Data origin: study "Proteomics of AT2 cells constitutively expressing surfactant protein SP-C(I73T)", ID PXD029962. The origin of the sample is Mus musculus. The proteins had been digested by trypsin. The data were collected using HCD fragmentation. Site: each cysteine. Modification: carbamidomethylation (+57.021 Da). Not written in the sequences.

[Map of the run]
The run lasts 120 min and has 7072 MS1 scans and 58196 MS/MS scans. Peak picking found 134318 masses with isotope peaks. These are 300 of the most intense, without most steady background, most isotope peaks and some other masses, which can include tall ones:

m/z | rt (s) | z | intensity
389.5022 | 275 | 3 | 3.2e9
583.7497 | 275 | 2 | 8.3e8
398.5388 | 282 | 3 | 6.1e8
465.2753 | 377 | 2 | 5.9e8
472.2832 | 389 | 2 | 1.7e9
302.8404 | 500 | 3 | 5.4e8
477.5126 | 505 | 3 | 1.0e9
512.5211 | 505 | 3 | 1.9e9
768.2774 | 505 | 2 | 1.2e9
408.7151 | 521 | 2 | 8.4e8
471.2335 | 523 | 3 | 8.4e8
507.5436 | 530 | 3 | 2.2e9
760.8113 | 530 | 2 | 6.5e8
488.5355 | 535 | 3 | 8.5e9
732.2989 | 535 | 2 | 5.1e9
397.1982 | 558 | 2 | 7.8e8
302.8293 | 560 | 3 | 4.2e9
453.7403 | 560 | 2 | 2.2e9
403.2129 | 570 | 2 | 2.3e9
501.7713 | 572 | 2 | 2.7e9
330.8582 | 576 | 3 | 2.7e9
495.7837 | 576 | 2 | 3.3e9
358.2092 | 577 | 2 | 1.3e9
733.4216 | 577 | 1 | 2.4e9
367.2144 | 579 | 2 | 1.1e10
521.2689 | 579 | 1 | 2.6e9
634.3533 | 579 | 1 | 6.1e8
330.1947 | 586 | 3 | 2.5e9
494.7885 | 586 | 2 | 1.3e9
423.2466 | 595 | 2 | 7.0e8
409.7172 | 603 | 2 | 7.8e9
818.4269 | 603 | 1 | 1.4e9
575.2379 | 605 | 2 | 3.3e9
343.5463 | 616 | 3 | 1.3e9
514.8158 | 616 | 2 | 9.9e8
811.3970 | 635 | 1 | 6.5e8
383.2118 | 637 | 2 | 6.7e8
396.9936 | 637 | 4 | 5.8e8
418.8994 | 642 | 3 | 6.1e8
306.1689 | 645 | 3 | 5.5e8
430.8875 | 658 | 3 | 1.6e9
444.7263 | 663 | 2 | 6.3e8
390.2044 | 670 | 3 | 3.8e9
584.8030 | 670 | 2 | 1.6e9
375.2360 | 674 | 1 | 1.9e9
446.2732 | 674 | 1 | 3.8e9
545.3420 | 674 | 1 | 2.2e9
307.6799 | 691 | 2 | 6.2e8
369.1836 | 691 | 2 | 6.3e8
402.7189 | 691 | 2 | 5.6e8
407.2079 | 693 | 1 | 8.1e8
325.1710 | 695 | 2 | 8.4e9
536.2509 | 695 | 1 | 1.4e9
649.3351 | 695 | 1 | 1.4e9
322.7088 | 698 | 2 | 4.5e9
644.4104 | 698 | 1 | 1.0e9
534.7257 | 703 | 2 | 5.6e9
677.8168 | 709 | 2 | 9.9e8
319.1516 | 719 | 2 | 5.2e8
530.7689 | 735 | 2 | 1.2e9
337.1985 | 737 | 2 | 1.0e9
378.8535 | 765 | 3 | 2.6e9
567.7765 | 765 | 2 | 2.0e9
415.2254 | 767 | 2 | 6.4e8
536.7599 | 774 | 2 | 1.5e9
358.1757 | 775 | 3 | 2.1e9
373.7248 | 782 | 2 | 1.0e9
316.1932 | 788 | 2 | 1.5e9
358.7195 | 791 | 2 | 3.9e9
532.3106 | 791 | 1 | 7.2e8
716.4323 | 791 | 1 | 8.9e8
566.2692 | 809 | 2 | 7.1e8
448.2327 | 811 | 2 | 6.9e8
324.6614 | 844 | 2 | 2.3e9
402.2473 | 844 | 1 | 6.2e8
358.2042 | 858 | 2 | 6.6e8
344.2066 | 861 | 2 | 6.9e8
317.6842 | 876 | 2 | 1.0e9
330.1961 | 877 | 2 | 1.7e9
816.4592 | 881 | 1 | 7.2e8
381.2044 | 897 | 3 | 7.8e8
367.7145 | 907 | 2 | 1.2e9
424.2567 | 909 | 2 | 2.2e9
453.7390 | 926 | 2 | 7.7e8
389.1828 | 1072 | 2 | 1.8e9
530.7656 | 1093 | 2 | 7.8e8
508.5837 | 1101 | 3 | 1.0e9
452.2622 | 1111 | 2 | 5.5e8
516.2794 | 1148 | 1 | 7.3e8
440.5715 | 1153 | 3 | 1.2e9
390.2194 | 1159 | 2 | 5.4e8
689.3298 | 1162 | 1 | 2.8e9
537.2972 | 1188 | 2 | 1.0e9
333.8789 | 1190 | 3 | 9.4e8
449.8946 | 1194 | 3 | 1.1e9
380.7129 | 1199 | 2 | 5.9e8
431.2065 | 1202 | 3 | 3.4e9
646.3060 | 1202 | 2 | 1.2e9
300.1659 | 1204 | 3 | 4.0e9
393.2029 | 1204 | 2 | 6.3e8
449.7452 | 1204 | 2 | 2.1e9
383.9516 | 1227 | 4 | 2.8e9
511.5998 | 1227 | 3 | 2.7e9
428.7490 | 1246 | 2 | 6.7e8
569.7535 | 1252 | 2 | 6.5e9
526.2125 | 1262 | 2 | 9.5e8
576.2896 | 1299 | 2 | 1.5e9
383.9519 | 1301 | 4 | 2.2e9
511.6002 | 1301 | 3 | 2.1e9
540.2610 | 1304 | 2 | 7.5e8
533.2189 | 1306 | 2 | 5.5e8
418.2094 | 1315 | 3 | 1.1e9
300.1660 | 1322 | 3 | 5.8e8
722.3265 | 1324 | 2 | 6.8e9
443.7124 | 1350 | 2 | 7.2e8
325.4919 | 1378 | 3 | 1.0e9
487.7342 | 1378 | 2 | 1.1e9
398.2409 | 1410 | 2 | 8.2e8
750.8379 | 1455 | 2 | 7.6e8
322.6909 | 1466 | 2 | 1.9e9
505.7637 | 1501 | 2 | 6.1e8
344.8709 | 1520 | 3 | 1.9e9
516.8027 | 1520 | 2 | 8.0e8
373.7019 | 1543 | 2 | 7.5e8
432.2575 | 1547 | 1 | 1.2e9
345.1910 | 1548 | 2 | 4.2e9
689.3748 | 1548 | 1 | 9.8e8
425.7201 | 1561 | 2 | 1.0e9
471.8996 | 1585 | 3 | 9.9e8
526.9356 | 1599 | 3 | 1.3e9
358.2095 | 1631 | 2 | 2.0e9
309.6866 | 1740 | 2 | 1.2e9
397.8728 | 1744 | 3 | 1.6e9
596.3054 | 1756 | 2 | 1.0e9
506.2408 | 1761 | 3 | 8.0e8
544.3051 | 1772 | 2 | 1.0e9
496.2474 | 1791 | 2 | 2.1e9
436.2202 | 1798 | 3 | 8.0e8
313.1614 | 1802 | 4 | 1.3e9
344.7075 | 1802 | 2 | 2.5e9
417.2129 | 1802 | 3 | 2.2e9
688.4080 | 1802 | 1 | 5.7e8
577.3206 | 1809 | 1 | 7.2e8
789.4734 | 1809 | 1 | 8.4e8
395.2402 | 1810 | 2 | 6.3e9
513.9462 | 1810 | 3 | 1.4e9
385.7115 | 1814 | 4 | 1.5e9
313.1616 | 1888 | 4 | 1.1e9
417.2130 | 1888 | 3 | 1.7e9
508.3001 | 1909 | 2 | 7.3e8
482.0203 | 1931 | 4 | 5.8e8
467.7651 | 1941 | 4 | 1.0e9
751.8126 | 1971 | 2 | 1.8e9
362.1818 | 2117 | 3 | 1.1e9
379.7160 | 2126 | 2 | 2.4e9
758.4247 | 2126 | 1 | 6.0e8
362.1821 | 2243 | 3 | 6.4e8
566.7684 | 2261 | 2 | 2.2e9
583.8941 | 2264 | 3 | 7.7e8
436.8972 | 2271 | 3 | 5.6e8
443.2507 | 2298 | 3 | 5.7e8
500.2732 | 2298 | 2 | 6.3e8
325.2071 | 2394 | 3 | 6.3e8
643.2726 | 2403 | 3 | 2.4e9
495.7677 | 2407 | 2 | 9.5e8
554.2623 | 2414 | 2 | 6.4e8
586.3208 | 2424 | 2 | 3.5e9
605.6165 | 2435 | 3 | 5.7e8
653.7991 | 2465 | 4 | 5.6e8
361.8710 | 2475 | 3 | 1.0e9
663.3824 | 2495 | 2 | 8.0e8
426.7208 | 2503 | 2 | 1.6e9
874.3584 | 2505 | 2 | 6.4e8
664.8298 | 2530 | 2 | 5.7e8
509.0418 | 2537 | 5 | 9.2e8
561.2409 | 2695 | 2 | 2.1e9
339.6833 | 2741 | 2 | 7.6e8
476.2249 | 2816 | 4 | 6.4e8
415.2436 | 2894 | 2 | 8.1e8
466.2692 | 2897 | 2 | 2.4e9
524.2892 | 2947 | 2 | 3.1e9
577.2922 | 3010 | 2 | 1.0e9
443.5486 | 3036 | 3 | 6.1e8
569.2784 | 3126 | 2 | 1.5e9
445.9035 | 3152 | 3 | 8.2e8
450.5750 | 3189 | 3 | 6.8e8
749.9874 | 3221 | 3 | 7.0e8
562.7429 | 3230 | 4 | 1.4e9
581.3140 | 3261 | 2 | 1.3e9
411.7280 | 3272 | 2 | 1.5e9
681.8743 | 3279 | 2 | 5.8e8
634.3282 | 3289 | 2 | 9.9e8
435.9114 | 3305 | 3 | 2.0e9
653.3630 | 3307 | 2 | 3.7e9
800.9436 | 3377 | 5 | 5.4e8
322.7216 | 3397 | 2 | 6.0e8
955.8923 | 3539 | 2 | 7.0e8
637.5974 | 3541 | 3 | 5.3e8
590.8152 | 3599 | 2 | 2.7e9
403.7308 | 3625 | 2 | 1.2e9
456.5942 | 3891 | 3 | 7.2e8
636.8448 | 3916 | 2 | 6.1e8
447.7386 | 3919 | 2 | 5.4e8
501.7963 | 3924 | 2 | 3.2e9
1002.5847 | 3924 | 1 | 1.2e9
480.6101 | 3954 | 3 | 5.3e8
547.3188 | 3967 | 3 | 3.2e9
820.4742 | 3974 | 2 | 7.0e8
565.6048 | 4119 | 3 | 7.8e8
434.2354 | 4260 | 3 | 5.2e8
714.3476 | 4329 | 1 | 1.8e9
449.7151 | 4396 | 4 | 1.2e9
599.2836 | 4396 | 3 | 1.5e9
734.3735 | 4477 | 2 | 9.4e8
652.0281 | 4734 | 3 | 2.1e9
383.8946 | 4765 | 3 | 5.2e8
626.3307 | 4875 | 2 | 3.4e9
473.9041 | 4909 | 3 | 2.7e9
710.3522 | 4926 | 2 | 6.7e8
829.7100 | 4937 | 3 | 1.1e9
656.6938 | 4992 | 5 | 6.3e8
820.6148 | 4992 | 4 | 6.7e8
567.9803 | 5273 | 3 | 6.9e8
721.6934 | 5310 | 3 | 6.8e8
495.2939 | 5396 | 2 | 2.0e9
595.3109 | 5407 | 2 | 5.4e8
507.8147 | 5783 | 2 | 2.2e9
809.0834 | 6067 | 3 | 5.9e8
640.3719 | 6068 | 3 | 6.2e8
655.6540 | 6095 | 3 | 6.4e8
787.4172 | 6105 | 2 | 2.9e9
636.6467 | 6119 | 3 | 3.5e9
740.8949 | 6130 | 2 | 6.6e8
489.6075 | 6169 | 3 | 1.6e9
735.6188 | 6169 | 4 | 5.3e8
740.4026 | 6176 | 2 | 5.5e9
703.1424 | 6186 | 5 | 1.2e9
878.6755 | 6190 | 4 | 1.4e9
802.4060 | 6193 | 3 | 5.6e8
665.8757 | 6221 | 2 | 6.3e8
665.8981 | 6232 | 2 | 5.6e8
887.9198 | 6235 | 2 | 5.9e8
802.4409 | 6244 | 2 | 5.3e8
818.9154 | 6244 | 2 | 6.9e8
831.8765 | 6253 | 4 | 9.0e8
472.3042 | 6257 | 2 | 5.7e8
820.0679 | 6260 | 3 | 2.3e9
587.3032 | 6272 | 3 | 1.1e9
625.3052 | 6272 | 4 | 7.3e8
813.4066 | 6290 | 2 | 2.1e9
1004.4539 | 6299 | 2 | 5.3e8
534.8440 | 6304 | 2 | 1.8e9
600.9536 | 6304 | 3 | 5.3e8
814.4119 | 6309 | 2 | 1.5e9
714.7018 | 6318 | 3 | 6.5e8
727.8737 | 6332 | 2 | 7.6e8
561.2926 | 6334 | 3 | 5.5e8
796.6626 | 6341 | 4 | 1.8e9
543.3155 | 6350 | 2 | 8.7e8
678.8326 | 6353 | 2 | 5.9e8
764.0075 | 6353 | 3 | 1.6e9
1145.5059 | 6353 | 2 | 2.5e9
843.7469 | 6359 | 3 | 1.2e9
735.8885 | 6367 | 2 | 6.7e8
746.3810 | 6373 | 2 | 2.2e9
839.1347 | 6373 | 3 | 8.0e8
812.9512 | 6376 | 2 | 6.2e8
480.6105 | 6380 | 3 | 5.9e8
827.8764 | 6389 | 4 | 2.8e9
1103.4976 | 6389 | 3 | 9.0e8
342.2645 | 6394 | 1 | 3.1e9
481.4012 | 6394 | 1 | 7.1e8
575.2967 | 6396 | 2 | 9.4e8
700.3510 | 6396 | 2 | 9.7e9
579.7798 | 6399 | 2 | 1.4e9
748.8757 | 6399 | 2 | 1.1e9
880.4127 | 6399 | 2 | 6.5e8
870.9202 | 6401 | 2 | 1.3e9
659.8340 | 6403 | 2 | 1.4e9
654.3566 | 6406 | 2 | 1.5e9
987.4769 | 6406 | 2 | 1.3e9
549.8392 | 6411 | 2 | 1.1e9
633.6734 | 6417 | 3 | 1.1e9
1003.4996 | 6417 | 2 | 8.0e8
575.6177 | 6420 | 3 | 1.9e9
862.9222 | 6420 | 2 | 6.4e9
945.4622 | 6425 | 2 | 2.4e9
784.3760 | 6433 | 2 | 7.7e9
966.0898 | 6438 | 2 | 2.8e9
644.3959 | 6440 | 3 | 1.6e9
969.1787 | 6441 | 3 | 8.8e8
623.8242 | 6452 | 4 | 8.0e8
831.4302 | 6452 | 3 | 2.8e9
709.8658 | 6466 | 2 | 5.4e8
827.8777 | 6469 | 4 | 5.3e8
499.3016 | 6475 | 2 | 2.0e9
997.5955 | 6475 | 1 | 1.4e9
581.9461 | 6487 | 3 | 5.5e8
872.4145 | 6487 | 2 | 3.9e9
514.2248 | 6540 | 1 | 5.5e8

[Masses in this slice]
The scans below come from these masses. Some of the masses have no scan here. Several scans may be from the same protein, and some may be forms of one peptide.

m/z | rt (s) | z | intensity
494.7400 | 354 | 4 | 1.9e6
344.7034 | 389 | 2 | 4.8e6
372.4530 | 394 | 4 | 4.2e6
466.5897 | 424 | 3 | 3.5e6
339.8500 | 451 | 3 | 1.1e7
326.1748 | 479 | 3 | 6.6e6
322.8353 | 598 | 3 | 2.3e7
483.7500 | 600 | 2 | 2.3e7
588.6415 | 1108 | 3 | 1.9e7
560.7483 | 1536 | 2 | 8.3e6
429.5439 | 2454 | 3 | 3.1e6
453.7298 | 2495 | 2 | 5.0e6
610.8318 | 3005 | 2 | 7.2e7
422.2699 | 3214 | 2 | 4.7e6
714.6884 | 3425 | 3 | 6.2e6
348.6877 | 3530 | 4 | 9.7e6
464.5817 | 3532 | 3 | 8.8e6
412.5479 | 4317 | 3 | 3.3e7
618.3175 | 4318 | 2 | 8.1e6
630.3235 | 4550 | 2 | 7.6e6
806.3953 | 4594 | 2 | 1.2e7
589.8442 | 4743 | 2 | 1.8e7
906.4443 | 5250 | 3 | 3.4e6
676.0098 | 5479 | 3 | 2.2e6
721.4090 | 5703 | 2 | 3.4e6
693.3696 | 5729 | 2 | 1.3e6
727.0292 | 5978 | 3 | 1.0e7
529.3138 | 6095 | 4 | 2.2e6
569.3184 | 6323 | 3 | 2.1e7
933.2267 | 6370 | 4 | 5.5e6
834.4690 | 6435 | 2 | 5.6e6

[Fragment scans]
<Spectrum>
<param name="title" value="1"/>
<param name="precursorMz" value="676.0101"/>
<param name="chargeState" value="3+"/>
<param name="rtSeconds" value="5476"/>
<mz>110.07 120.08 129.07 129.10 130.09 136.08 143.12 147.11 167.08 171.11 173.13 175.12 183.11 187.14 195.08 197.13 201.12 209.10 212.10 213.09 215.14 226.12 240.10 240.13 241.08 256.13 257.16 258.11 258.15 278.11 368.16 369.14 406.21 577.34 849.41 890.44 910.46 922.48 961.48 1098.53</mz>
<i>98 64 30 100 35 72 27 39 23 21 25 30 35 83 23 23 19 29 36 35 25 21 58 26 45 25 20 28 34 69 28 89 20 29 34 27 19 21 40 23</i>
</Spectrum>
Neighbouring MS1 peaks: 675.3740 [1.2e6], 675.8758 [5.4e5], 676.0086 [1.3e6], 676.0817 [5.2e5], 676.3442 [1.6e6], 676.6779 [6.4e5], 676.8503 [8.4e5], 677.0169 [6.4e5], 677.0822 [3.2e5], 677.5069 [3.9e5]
Possible sequences:
- QEQVTTAVAHAVEQQMQK	fairly high, 90%
Source protein: Calcium homeostasis endoplasmic reticulum protein (Cherp, Q8CGZ0)
Matched peaks: 110.07: immonium H, 129.10: y1-H2O, 130.09: y1-NH3, 147.11: y1, 240.10: b2-H2O, 241.08: b2-NH3, 257.16: y2-H2O, 258.11: b2, 258.15: y2-NH3, 368.16: b3-H2O, 369.14: b3-NH3, 406.21: y3, 890.44: y7, 910.46: b9-H2O, 961.48: y8, 1098.53: y9

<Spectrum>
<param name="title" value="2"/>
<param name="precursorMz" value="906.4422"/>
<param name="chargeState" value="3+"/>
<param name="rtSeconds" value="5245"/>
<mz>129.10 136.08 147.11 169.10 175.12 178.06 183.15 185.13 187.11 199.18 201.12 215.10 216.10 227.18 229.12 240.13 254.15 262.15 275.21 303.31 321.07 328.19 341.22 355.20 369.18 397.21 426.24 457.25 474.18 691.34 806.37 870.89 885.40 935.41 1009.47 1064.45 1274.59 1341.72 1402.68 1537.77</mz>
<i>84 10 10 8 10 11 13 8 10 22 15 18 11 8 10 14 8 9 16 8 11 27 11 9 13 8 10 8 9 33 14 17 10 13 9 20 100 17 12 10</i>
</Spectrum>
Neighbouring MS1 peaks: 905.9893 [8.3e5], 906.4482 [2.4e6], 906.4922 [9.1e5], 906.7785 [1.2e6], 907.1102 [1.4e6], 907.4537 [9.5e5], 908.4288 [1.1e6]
Possible sequences:
- VDLASLTAASQEEKPIEEDATQESR	fairly high, 90%
Source protein: Tyrosine-protein phosphatase non-receptor type 13 (Ptpn13, Q64512)
Matched peaks: 175.12: y1, 185.13: int LA, 187.11: a2, 201.12: int SL, 215.10: b2, 216.10: int SQ, 229.12: int DL, 262.15: y2, 328.19: b3, 355.20: int EKP, 474.18: int SQEE, 691.34: y6, 806.37: y7, 935.41: y8, 1009.47: y18^2+, 1064.45: y9, 1274.59: y11, 1402.68: y12

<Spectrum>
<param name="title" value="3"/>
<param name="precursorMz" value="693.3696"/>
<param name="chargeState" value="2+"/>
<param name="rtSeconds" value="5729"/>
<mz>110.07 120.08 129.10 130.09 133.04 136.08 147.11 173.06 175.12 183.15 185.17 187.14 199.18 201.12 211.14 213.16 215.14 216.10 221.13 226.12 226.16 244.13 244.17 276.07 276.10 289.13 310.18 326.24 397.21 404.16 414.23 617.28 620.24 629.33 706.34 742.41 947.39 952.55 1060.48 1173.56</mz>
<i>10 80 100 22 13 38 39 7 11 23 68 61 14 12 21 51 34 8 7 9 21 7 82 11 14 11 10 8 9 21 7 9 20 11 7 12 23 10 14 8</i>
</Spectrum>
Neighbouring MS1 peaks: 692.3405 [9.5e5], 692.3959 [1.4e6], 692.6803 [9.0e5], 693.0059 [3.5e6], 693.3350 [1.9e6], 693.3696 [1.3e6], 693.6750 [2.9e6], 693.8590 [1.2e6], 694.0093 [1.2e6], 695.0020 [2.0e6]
Possible sequences:
- LVILSQDCFYK	fairly high, 90%
Source protein: Uridine-cytidine kinase 1 (Uck1, P52623)
Matched peaks: 120.08: immonium F, 129.10: y1-H2O, 130.09: y1-NH3, 133.04: immonium C(cam), 136.08: immonium Y, 147.11: y1, 185.17: a2, 213.16: b2, 310.18: y2, 326.24: b3, 617.28: y4, 947.39: y7, 1060.48: y8, 1173.56: y9

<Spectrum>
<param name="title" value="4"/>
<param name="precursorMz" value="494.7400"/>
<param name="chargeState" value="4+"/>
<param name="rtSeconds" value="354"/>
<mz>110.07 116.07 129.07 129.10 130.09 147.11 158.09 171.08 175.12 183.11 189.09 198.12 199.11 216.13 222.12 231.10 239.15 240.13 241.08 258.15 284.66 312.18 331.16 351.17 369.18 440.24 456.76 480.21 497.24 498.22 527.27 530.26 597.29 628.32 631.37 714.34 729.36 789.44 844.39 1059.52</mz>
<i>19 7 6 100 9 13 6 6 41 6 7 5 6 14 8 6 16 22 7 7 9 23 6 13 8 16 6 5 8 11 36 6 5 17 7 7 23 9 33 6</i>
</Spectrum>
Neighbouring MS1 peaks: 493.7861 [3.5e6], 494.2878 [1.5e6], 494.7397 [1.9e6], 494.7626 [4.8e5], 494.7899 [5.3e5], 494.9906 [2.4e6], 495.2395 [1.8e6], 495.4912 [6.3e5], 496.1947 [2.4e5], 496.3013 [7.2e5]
Possible sequences:
- QKEEVDSTSKDTTSQHR	high, 99%
Source protein: PHD finger protein 3 (Phf3, B2RQG2)
Matched peaks: 110.07: immonium H, 158.09: y1-NH3, 171.08: int ST-H2O, 175.12: y1, 189.09: int ST, 198.12: int SK-H2O, 216.13: int SK, 239.15: b2-H2O, 240.13: b2-NH3, 258.15: int KE, 312.18: y2, 331.16: int SKD, 369.18: b3-NH3, 440.24: y3, 497.24: b4-H2O, 498.22: b4-NH3, 527.27: y4, 530.26: y9^2+, 597.29: b5-NH3, 628.32: y5, 729.36: y6, 844.39: y7, 1059.52: y9

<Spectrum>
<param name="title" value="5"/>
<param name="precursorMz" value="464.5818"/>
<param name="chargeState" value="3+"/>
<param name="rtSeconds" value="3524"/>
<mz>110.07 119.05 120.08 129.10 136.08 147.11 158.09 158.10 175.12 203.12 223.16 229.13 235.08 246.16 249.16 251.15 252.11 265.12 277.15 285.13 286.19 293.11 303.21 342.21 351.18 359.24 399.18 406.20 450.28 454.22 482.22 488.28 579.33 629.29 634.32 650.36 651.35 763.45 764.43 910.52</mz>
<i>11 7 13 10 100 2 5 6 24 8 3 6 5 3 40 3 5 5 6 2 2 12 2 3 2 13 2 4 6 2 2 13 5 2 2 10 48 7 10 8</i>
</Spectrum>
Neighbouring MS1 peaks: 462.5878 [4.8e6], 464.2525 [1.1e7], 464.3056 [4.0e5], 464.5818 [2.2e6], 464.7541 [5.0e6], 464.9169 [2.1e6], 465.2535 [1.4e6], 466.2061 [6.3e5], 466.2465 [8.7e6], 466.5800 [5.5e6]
Possible sequences:
- MVNHFIAEFKR	high, 99%
Source protein: Heat shock cognate 71 kDa protein (Hspa8, P63017)
Matched peaks: 110.07: immonium H, 120.08: immonium F, 158.09: y1-NH3, 175.12: y1, 203.12: a2, 286.19: y2-NH3, 303.21: y2, 351.18: int VNH, 399.18: int NHF, 450.28: y3, 454.22: a4, 482.22: b4, 579.33: y4, 629.29: b5, 650.36: y5, 763.45: y6, 910.52: y7
Probable co-eluting peptide: YLYEIAR/2 at m/z 464.25, with 246.16: y2, 277.15: b2, 359.24: y3, 488.28: y4, 651.35: y5, 764.43: y6

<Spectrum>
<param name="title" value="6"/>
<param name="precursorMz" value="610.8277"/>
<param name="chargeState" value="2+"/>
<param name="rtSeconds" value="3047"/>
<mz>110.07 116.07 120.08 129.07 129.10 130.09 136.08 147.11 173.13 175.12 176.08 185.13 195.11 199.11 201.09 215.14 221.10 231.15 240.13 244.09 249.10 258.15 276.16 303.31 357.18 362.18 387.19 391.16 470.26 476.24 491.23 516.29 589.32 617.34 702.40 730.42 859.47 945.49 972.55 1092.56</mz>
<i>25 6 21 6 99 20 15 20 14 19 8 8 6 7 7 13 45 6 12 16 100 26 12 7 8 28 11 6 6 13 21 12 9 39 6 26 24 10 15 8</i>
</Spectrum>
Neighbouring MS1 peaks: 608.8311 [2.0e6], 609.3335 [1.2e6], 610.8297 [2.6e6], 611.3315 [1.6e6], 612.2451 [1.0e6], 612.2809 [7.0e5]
Possible sequences:
- Q[-17.0265]HLEITGGQVR	medium, 70%
Source protein: Glutamine--tRNA ligase (Qars1, Q8BML9), if the peptide is right
Matched peaks: 110.07: immonium H, 175.12: y1, 215.14: int IT, 221.10: a2, 249.10: b2, 362.18: b3, 491.23: b4, 516.29: y5, 617.34: y6, 730.42: y7, 859.47: y8, 972.55: y9

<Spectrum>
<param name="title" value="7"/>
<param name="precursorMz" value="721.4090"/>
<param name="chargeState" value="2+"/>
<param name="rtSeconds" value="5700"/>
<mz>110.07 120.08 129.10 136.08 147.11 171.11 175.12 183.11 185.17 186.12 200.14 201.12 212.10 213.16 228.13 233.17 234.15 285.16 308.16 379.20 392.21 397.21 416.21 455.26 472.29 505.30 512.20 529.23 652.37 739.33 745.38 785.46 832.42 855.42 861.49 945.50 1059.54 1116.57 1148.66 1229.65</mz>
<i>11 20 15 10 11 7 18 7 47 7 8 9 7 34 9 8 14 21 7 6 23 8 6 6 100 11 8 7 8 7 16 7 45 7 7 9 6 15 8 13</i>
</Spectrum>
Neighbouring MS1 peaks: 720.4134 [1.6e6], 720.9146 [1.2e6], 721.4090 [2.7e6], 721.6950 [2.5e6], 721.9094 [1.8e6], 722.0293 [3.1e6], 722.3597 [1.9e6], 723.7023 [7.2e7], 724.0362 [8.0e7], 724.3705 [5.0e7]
Possible sequences:
- LVLGNISGTDPLSR	high, 99%
Source protein: Tyrosine-protein phosphatase non-receptor type 13 (Ptpn13, Q64512)
Matched peaks: 175.12: y1, 183.11: int IS-H2O, 185.17: a2, 200.14: int NI-CO, 201.12: int IS, 213.16: b2, 228.13: int NI, 285.16: int LGN, 455.26: y4-NH3, 472.29: y4, 745.38: y7, 832.42: y8, 945.50: y9, 1059.54: y10, 1116.57: y11, 1229.65: y12
Probable co-eluting peptide: LGEDNINVVEGNEQFISASK/3 at m/z 721.70, with 147.11: y1, 171.11: b2, 234.15: y2, 392.21: y4, 505.30: y5, 529.23: b5, 652.37: y6, 855.42: b8

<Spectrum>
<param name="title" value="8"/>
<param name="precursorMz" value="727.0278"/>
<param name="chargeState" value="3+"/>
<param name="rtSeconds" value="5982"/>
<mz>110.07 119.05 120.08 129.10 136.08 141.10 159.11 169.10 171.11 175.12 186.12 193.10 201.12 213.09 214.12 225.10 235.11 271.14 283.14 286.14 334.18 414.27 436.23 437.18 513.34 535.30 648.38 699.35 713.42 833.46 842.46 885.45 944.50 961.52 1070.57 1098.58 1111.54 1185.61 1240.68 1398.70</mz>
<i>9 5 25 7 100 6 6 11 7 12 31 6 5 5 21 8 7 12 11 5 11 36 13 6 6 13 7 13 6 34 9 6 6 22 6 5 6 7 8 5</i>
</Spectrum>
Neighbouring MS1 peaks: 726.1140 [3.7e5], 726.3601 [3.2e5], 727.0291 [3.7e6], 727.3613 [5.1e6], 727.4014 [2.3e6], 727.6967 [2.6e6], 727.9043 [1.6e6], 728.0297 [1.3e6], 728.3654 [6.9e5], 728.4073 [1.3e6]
Possible sequences:
- LGYFSVDPDSHQGQIVFNR	high, 99%
Source protein: Glutamine--tRNA ligase (Qars1, Q8BML9)
Matched peaks: 110.07: immonium H, 120.08: immonium F, 136.08: immonium Y, 171.11: b2, 175.12: y1, 213.09: int DP, 225.10: int SH, 235.11: int FS, 334.18: b3, 436.23: y3, 437.18: int PDSH, 535.30: y4, 648.38: y5, 699.35: y12^2+, 833.46: y7, 944.50: y8-NH3, 961.52: y8, 1098.58: y9, 1185.61: y10
Probable co-eluting peptide: NVGLDIEAEVPAVK/2 at m/z 727.41, with 214.12: b2, 271.14: b3, 414.27: y4, 513.34: y5, 713.42: y7, 842.46: y8, 1070.57: y10, 1240.68: y12

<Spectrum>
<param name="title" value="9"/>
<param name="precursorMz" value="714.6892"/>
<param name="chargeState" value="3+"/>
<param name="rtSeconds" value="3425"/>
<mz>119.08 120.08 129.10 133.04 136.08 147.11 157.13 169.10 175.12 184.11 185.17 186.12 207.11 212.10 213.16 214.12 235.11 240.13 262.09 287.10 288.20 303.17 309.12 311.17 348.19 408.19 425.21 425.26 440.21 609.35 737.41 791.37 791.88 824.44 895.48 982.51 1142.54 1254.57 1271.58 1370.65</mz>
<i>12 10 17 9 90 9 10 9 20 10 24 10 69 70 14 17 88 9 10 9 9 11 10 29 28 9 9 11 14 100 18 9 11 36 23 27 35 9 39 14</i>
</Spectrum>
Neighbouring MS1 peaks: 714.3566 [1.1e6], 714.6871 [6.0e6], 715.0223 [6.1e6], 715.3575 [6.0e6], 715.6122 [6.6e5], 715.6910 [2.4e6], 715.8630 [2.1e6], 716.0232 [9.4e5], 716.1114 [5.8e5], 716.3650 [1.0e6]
Possible sequences:
- YAIVNPNVECSASQPSHLR	high, 99%
Source protein: Centrosomal protein POC5 (Poc5, Q9DBS8)
Matched peaks: 133.04: immonium C(cam), 136.08: immonium Y, 175.12: y1, 184.11: int NP-CO, 185.17: int IV-CO, 186.12: int VN-CO, 207.11: a2, 212.10: int NP, 213.16: int IV, 214.12: int VN, 235.11: b2, 288.20: y2, 311.17: int VNP, 348.19: b3, 425.21: int VNPN, 425.26: y3, 440.21: int PNVE, 609.35: y5, 737.41: y6, 791.37: y14^2+, 791.88: y14^2+ isotope, 824.44: y7, 895.48: y8, 982.51: y9, 1142.54: y10, 1254.57: y11-NH3, 1271.58: y11, 1370.65: y12

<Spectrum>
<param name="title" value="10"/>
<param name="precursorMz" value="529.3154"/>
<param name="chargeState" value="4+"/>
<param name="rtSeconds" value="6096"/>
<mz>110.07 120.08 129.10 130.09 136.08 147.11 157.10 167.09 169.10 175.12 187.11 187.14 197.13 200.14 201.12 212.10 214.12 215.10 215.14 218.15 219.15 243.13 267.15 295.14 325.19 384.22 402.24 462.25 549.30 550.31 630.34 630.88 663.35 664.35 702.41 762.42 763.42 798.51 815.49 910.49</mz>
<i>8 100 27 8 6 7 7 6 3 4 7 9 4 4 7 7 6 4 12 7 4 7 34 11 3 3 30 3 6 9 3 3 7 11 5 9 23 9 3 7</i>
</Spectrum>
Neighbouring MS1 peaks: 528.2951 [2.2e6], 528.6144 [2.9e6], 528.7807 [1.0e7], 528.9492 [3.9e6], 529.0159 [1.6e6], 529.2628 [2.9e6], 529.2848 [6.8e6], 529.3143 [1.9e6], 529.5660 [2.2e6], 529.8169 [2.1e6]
Possible sequences:
- GVTIASGGVLPNIHPELLAKK	low, 60%
Source protein: Core histone macro-H2A.1 (Macroh2a1, Q9QZQ8), if the peptide is right
Matched peaks: 110.07: immonium H, 129.10: a2, 130.09: y1-NH3, 147.11: y1, 157.10: b2, 214.12: int GGV, 325.19: int LPN, 462.25: int PNIH, 763.42: b16-NH3^2+, 798.51: y7
Probable co-eluting peptide: FFVNFPSAK/2 at m/z 528.78, with 218.15: y2, 295.14: b2, 402.24: y4, 549.30: y5, 663.35: y6, 762.42: y7

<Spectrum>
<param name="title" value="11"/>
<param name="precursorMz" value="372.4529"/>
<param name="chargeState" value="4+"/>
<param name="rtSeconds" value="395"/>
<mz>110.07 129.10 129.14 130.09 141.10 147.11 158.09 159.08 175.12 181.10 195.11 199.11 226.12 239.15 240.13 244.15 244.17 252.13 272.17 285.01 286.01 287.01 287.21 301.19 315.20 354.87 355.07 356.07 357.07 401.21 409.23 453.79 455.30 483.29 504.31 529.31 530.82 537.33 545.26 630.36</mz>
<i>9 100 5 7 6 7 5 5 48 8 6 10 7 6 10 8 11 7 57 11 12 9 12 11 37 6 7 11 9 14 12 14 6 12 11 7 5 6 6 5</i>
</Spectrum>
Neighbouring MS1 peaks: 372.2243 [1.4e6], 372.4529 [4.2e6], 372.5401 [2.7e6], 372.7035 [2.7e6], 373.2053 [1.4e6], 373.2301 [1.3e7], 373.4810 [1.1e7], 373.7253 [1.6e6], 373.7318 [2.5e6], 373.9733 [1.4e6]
Possible sequences:
- QKEELKEDSKPR	fairly high, 90%
Source protein: TRAF3-interacting protein 1 (Traf3ip1, Q149C2)
Matched peaks: 158.09: y1-NH3, 175.12: y1, 239.15: b2-H2O, 240.13: b2-NH3, 244.15: y4^2+, 272.17: y2

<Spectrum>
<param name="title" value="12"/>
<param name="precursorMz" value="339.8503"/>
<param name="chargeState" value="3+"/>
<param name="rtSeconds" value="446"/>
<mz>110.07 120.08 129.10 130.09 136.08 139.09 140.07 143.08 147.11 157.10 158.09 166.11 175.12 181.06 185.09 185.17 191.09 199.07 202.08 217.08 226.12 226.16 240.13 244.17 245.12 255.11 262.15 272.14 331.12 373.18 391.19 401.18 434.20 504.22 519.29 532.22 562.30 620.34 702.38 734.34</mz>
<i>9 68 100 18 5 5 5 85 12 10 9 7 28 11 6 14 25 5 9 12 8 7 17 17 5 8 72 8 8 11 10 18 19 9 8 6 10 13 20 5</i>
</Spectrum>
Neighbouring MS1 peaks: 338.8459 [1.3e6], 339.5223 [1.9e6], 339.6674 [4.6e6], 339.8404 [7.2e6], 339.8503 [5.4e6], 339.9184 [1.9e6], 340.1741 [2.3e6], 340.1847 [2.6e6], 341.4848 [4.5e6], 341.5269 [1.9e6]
Possible sequences:
- VLAGDKGDSR	high, 99%
Source protein: TRAF3-interacting protein 1 (Traf3ip1, Q149C2)
Matched peaks: 158.09: y1-NH3, 175.12: y1, 185.17: a2, 245.12: y2-NH3, 262.15: y2, 434.20: y4, 562.30: y5, 734.34: y7

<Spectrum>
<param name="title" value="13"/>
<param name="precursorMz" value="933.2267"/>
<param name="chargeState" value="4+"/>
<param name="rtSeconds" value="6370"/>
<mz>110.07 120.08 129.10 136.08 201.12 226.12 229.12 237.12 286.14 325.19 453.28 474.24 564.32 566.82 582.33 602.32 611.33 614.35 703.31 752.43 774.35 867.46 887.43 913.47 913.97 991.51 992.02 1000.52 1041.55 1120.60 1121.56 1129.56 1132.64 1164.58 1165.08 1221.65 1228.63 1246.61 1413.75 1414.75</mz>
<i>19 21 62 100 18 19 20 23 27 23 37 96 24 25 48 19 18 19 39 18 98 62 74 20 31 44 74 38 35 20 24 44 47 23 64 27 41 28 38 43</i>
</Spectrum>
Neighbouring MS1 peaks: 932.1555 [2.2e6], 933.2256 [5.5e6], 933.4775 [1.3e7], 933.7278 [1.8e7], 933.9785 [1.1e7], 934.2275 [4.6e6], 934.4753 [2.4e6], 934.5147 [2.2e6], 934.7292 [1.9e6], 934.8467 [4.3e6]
Possible sequences:
- [+42.0106]-SKGPAVGIDLGTTYSCVGVFQHGKVEIIANDQGNR	fairly high, 90%
Source protein: Heat shock cognate 71 kDa protein (Hspa8, P63017)
Matched peaks: 110.07: immonium H, 120.08: immonium F, 136.08: immonium Y, 201.12: int ID-CO, 226.12: int GPA, 229.12: int ID, 286.14: int GID, 325.19: int GPAV, 474.24: y4, 564.32: b6-H2O, 582.33: b6, 611.33: b13-H2O^2+, 703.31: y6, 752.43: b8, 774.35: y7, 867.46: b9, 887.43: y8, 913.47: y16^2+, 913.97: y16^2+ isotope, 991.51: y18^2+, 992.02: y18^2+ isotope, 1000.52: y9, 1120.60: b12-H2O, 1129.56: y10, 1164.58: y21^2+, 1221.65: b13-H2O, 1228.63: y11, 1413.75: y13, 1414.75: y13 isotope

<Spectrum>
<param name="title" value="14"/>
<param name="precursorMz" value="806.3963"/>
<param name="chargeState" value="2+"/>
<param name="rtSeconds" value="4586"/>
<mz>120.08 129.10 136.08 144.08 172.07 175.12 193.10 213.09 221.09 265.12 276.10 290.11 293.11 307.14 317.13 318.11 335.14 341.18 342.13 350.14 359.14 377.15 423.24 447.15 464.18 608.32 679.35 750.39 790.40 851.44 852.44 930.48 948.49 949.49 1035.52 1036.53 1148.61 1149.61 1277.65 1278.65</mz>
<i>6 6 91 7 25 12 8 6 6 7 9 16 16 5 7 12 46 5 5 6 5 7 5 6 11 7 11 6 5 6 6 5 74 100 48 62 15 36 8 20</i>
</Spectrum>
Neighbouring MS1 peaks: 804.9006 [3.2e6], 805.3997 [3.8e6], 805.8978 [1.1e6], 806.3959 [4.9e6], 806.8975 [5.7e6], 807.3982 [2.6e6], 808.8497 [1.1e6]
Possible sequences:
- NGYELSPTAAANFTR	high, 99%
Source protein: Proteasome subunit beta type-2 (Psmb2, Q9R1P3)
Matched peaks: 120.08: immonium F, 136.08: immonium Y, 144.08: a2, 172.07: b2, 175.12: y1, 193.10: int GY-CO, 221.09: int GY, 265.12: int YE-CO, 293.11: int YE, 307.14: a3, 317.13: b3-H2O, 318.11: b3-NH3, 335.14: b3, 341.18: int PTAA, 350.14: int GYE, 423.24: y3, 447.15: b4-NH3, 464.18: b4, 608.32: y5, 679.35: y6, 750.39: y7, 851.44: y8, 852.44: y8 isotope, 930.48: y9-H2O, 948.49: y9, 1035.52: y10, 1148.61: y11, 1277.65: y12

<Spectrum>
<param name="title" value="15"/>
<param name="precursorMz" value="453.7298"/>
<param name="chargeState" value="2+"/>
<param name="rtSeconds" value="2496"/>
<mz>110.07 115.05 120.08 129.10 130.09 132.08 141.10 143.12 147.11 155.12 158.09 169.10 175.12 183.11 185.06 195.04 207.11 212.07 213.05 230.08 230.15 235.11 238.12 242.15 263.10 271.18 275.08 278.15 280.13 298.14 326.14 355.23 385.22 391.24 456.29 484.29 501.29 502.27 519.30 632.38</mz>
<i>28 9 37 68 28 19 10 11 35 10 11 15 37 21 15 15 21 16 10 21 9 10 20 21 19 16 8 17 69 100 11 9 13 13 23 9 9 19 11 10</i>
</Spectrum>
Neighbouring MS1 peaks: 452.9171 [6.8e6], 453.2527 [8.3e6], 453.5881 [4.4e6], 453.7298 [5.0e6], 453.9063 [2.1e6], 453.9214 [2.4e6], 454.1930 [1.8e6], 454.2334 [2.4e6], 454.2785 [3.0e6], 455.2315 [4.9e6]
Possible sequences:
- NCIQLMK	fairly high, 90%
Source protein: Tripeptidyl-peptidase 2 (Tpp2, Q64514)
Matched peaks: 129.10: y1-H2O, 130.09: y1-NH3, 147.11: y1, 275.08: b2, 278.15: y2, 391.24: y3, 501.29: y4-H2O, 502.27: y4-NH3, 519.30: y4, 632.38: y5

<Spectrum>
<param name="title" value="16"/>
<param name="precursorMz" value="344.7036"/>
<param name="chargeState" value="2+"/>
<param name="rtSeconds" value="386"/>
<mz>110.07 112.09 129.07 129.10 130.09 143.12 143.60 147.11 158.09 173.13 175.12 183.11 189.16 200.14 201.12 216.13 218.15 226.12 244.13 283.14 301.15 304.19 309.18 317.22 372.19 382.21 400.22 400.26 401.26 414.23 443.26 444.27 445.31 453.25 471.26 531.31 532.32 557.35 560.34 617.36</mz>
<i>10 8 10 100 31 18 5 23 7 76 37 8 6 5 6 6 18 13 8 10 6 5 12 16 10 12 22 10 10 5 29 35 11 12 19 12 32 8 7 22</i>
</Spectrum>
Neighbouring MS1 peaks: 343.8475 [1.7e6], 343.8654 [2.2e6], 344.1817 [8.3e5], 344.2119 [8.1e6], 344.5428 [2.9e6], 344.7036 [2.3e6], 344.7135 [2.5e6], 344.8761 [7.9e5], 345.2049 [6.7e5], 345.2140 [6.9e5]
Possible sequences:
- AGDKVAK	high, 99%
Source protein: Pyruvate carboxylase, mitochondrial (Pc, Q05920)
Matched peaks: 129.07: b2, 129.10: y1-H2O, 130.09: y1-NH3, 147.11: y1, 200.14: y2-H2O, 201.12: y2-NH3, 218.15: y2, 301.15: int GDK, 309.18: y6^2+, 317.22: y3, 372.19: b4, 400.22: int GDKV, 414.23: int DKVA, 443.26: a5, 445.31: y4, 453.25: b5-H2O, 471.26: b5, 560.34: y5, 617.36: y6

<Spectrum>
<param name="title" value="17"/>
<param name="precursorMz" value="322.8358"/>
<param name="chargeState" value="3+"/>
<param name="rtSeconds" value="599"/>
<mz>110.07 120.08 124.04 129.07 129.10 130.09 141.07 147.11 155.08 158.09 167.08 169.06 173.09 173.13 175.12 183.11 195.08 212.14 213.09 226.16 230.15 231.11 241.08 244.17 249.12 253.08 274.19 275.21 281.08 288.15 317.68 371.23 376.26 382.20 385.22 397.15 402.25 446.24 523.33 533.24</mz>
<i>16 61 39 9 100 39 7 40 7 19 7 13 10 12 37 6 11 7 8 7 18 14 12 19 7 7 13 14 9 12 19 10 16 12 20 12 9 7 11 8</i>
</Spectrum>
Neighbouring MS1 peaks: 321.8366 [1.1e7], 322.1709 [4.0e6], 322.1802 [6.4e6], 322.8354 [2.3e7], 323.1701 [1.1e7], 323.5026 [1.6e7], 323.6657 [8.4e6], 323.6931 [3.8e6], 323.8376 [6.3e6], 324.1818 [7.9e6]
Possible sequences:
- NAEEFTKK	high, 98%
Source protein: Ubiquitin-conjugating enzyme E2 L3 (Ube2l3, P68037)
Matched peaks: 120.08: immonium F, 129.10: y1-H2O, 130.09: y1-NH3, 147.11: y1, 158.09: a2, 169.06: b2-NH3, 275.21: y2, 317.68: y5-H2O^2+, 376.26: y3, 382.20: y6-H2O^2+, 523.33: y4

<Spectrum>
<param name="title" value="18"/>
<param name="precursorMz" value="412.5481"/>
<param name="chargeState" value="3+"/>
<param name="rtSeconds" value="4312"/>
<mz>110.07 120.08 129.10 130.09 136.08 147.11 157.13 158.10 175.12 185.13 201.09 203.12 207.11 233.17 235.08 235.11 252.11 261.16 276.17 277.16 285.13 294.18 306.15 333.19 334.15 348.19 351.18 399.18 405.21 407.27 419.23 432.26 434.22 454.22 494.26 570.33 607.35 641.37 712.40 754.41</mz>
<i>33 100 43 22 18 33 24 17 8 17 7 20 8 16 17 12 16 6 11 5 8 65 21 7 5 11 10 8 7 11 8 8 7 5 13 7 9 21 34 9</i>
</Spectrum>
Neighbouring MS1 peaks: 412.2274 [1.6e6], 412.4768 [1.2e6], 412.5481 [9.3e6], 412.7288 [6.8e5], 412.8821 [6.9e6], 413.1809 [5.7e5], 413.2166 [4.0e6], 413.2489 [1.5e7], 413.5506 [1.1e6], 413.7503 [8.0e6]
Compared with scan 5, the neutral mass is about 156.10 Da lighter. Moved by the same mass: that scan's y2 to 147.11 (y1 here), y3 to 294.18 (y2 here), y5 to 494.26 (y4 here), y6 to 607.35 (y5 here), y7 to 754.41 (y6 here).
Possible sequences:
- MVNHFIAEFK	high, 99%
Source protein: Heat shock cognate 71 kDa protein (Hspa8, P63017)
Matched peaks: 110.07: immonium H, 120.08: immonium F, 129.10: y1-H2O, 130.09: y1-NH3, 147.11: y1, 201.09: int AE, 203.12: a2, 233.17: int FI-CO, 252.11: int NH, 261.16: int FI, 276.17: y2-H2O, 277.16: y2-NH3, 285.13: int HF, 294.18: y2, 306.15: b5-H2O^2+, 351.18: int VNH, 399.18: int NHF, 405.21: y3-H2O, 494.26: y4, 607.35: y5, 754.41: y6
Probable co-eluting peptide: IAAYLFK/2 at m/z 413.25, with 185.13: b2, 407.27: y3, 419.23: b4, 570.33: y4, 641.37: y5, 712.40: y6

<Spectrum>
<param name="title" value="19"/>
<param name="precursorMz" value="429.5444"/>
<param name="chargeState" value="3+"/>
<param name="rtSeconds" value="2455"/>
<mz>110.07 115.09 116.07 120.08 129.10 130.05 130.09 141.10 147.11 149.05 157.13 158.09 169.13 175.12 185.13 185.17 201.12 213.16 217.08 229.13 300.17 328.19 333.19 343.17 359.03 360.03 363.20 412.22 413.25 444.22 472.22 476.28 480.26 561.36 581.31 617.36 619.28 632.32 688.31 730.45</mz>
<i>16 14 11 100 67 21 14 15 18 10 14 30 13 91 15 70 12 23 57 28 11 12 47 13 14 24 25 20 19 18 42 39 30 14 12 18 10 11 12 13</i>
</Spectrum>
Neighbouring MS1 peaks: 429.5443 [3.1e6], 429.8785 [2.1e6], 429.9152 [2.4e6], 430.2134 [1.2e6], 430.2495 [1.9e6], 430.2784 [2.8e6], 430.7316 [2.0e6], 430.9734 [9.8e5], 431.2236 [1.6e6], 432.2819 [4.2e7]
Possible sequences:
- ARDEFSTFGTR	high, 99%
Source protein: Calcium homeostasis endoplasmic reticulum protein (Cherp, Q8CGZ0)
Matched peaks: 120.08: immonium F, 158.09: y1-NH3, 175.12: y1, 333.19: y3, 343.17: b3, 444.22: a4, 472.22: b4, 480.26: y4, 581.31: y5, 619.28: b5, 688.31: b6-H2O

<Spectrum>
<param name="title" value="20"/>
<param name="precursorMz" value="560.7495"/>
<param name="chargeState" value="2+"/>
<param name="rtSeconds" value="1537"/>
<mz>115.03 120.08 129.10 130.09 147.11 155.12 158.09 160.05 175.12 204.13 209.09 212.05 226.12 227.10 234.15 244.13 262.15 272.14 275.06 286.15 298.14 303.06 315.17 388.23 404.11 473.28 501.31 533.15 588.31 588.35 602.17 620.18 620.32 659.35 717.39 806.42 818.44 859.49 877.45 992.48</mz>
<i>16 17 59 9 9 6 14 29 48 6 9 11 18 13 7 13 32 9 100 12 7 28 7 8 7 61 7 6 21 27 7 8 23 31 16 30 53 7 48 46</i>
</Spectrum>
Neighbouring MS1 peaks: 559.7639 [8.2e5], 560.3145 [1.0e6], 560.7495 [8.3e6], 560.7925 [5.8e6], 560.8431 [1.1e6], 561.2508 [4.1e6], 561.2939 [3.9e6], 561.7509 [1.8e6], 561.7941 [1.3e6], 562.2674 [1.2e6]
Possible sequences: unassigned
Seems to contain ions of: KDAFADAVQR/2 at m/z 560.79, with 175.12: y1, 244.13: b2, 315.17: b3, 473.28: y4, 588.31: y5, 659.35: y6, 806.42: y7, 877.45: y8, 992.48: y9

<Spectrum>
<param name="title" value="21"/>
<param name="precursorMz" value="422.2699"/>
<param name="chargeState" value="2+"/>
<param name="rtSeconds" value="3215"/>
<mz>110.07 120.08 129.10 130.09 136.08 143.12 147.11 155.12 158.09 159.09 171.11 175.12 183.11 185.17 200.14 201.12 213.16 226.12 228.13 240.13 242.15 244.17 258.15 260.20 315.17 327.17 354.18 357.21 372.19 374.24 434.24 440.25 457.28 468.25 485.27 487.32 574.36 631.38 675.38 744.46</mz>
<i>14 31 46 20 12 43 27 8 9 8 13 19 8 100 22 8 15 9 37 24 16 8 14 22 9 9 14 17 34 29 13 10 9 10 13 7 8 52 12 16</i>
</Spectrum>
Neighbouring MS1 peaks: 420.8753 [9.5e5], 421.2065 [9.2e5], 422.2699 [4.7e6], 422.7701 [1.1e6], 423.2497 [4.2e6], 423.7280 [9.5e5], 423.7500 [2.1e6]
Possible sequences:
- VLGSINIK	high, 99%
Source protein: Malonyl-CoA-acyl carrier protein transacylase, mitochondrial (Mcat, Q8R3F5)
Matched peaks: 129.10: y1-H2O, 130.09: y1-NH3, 143.12: int LG-CO, 147.11: y1, 171.11: int LG, 183.11: int SI-H2O, 185.17: a2, 200.14: int IN-CO, 201.12: int SI, 213.16: b2, 228.13: int IN, 240.13: int LGS-H2O, 244.17: y4^2+, 258.15: int LGS, 260.20: y2, 315.17: int SIN, 357.21: b4, 372.19: int GSIN, 374.24: y3, 487.32: y4, 574.36: y5, 631.38: y6, 744.46: y7

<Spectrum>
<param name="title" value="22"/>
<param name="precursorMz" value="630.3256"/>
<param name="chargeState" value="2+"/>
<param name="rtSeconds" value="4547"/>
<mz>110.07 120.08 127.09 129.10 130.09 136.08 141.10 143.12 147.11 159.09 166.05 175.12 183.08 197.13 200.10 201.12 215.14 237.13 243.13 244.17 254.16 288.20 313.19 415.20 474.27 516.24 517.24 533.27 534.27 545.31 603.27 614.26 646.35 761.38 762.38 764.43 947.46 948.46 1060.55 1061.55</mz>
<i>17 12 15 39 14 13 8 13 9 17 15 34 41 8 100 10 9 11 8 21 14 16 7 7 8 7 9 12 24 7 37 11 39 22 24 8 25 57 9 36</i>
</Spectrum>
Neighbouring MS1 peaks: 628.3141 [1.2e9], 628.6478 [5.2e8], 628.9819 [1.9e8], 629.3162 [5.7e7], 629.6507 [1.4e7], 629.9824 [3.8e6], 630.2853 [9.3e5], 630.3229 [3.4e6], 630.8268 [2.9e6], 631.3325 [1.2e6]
Possible sequences:
- AQIWDTAGLER	high, 99%
Source protein: Ras-related protein Rab-25 (Rab25, Q9WTL2)
Matched peaks: 159.09: immonium W, 175.12: y1, 183.08: b2-NH3, 200.10: b2, 313.19: b3, 415.20: int IWD, 474.27: y4, 545.31: y5, 646.35: y6, 761.38: y7, 947.46: y8, 1060.55: y9

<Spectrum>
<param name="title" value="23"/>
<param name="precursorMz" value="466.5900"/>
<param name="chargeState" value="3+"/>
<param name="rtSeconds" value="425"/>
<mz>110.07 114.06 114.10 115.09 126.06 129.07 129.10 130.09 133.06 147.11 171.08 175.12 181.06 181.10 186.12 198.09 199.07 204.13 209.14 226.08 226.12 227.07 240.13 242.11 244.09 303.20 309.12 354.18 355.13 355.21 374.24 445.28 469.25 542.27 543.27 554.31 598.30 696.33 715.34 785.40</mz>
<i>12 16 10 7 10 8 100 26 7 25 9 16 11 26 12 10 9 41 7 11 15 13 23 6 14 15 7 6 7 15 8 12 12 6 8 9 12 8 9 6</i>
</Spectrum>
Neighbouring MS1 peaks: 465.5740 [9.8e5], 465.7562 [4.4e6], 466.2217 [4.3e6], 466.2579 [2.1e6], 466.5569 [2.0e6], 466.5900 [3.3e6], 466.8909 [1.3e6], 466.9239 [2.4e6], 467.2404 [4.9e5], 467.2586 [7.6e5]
Possible sequences:
- QSQKPQQQAAVGK	fairly high, 90%
Source protein: PHD finger protein 3 (Phf3, B2RQG2)
Matched peaks: 129.10: y1-H2O, 130.09: y1-NH3, 147.11: y1, 186.12: y2-H2O, 198.09: b2-H2O, 199.07: b2-NH3, 204.13: y2, 303.20: y3, 354.18: int PQQ, 374.24: y4, 445.28: y5

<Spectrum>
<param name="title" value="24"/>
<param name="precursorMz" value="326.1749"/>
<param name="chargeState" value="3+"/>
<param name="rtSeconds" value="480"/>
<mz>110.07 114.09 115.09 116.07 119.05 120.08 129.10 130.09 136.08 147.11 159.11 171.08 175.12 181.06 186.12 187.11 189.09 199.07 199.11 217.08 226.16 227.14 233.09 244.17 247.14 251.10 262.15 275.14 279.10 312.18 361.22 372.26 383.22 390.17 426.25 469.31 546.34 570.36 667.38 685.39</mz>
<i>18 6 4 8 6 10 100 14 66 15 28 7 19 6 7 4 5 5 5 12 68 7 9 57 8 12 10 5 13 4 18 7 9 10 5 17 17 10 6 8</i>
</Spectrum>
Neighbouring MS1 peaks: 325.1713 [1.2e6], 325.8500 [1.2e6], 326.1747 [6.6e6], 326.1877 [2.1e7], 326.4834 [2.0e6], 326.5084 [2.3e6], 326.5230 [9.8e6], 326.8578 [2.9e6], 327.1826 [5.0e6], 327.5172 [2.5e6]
Possible sequences:
- SVDEGKVSR	fairly high, 90%
Source protein: SEC23-interacting protein (Sec23ip, Q6NZC7)
Matched peaks: 159.11: a2, 175.12: y1, 187.11: b2, 262.15: y2, 361.22: y3, 546.34: y5

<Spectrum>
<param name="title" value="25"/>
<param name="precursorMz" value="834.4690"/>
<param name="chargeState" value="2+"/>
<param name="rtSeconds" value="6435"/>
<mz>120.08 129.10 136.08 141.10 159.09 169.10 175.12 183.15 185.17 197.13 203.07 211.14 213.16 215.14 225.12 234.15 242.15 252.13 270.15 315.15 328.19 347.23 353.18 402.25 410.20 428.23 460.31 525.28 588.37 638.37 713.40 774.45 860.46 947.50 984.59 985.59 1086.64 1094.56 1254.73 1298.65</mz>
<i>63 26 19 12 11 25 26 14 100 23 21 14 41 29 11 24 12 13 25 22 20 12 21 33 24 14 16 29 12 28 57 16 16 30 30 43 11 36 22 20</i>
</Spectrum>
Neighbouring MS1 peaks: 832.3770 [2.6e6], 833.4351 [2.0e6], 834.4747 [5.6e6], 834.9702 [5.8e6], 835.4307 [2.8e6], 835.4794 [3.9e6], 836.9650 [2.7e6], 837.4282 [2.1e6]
Possible sequences:
- LVDSPATPIWQLISK	fairly high, 90%
Source protein: Ubiquitin-like protein 4A (Ubl4a, P21126)
Matched peaks: 129.10: y1-H2O, 159.09: immonium W, 185.17: a2, 213.16: b2, 234.15: y2, 252.13: int PAT-H2O, 270.15: int PAT, 328.19: b3, 347.23: y3, 428.23: int IWQ, 460.31: y4, 525.28: int PIWQ, 588.37: y5, 638.37: int PIWQL, 774.45: y6, 984.59: y8

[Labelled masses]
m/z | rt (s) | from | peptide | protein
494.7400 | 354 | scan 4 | QKEEVDSTSKDTTSQHR | Phf3
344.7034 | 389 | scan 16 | AGDKVAK | Pc
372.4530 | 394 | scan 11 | QKEELKEDSKPR | Traf3ip1
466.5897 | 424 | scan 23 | QSQKPQQQAAVGK | Phf3
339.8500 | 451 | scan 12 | VLAGDKGDSR | Traf3ip1
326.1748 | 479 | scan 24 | SVDEGKVSR | Sec23ip
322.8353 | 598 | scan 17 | NAEEFTKK | Ube2l3
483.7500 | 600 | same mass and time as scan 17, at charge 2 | NAEEFTKK | Ube2l3
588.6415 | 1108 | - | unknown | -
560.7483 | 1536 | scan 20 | unknown | -
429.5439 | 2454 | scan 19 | ARDEFSTFGTR | Cherp
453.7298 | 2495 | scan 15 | NCIQLMK | Tpp2
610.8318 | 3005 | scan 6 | Q[-17.0265]HLEITGGQVR (uncertain) | Qars1, if the peptide is right
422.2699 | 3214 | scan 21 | VLGSINIK | Mcat
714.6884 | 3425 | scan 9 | YAIVNPNVECSASQPSHLR | Poc5
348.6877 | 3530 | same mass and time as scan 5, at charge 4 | MVNHFIAEFKR | Hspa8
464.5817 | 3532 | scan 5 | MVNHFIAEFKR | Hspa8
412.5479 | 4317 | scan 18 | MVNHFIAEFK | Hspa8
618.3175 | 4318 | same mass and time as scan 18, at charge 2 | MVNHFIAEFK | Hspa8
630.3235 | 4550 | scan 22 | AQIWDTAGLER | Rab25
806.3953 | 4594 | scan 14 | NGYELSPTAAANFTR | Psmb2
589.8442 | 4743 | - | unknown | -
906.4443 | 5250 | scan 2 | VDLASLTAASQEEKPIEEDATQESR | Ptpn13
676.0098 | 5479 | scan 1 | QEQVTTAVAHAVEQQMQK | Cherp
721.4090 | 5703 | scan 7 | LVLGNISGTDPLSR | Ptpn13
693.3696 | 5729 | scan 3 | LVILSQDCFYK | Uck1
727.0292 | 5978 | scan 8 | LGYFSVDPDSHQGQIVFNR | Qars1
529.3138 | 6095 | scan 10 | GVTIASGGVLPNIHPELLAKK (uncertain) | Macroh2a1, if the peptide is right
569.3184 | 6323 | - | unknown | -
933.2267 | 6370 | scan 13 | [+42.0106]-SKGPAVGIDLGTTYSCVGVFQHGKVEIIANDQGNR | Hspa8
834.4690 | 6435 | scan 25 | LVDSPATPIWQLISK | Ubl4a

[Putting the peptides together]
- Scans 1 and 19: 2 peptides of Calcium homeostasis endoplasmic reticulum protein (Cherp, Q8CGZ0). These scans cover residues 128-145 and 920-930 of its 936 residues.
- Scans 2 and 7: 2 peptides of Tyrosine-protein phosphatase non-receptor type 13 (Ptpn13, Q64512). These scans cover residues 175-188 and 2097-2121 of its 2453 residues.
- Scans 4 and 23: 2 peptides of PHD finger protein 3 (Phf3, B2RQG2). These scans cover residues 604-616 and 1073-1089 of its 2025 residues.
- Scans 5, 13 and 18: 3 peptides of Heat shock cognate 71 kDa protein (Hspa8, P63017). These scans cover residues 2-36 and 237-247 of its 646 residues.
- Scans 11 and 12: 2 peptides of TRAF3-interacting protein 1 (Traf3ip1, Q149C2). These scans cover residues 128-137 and 182-193 of its 625 residues.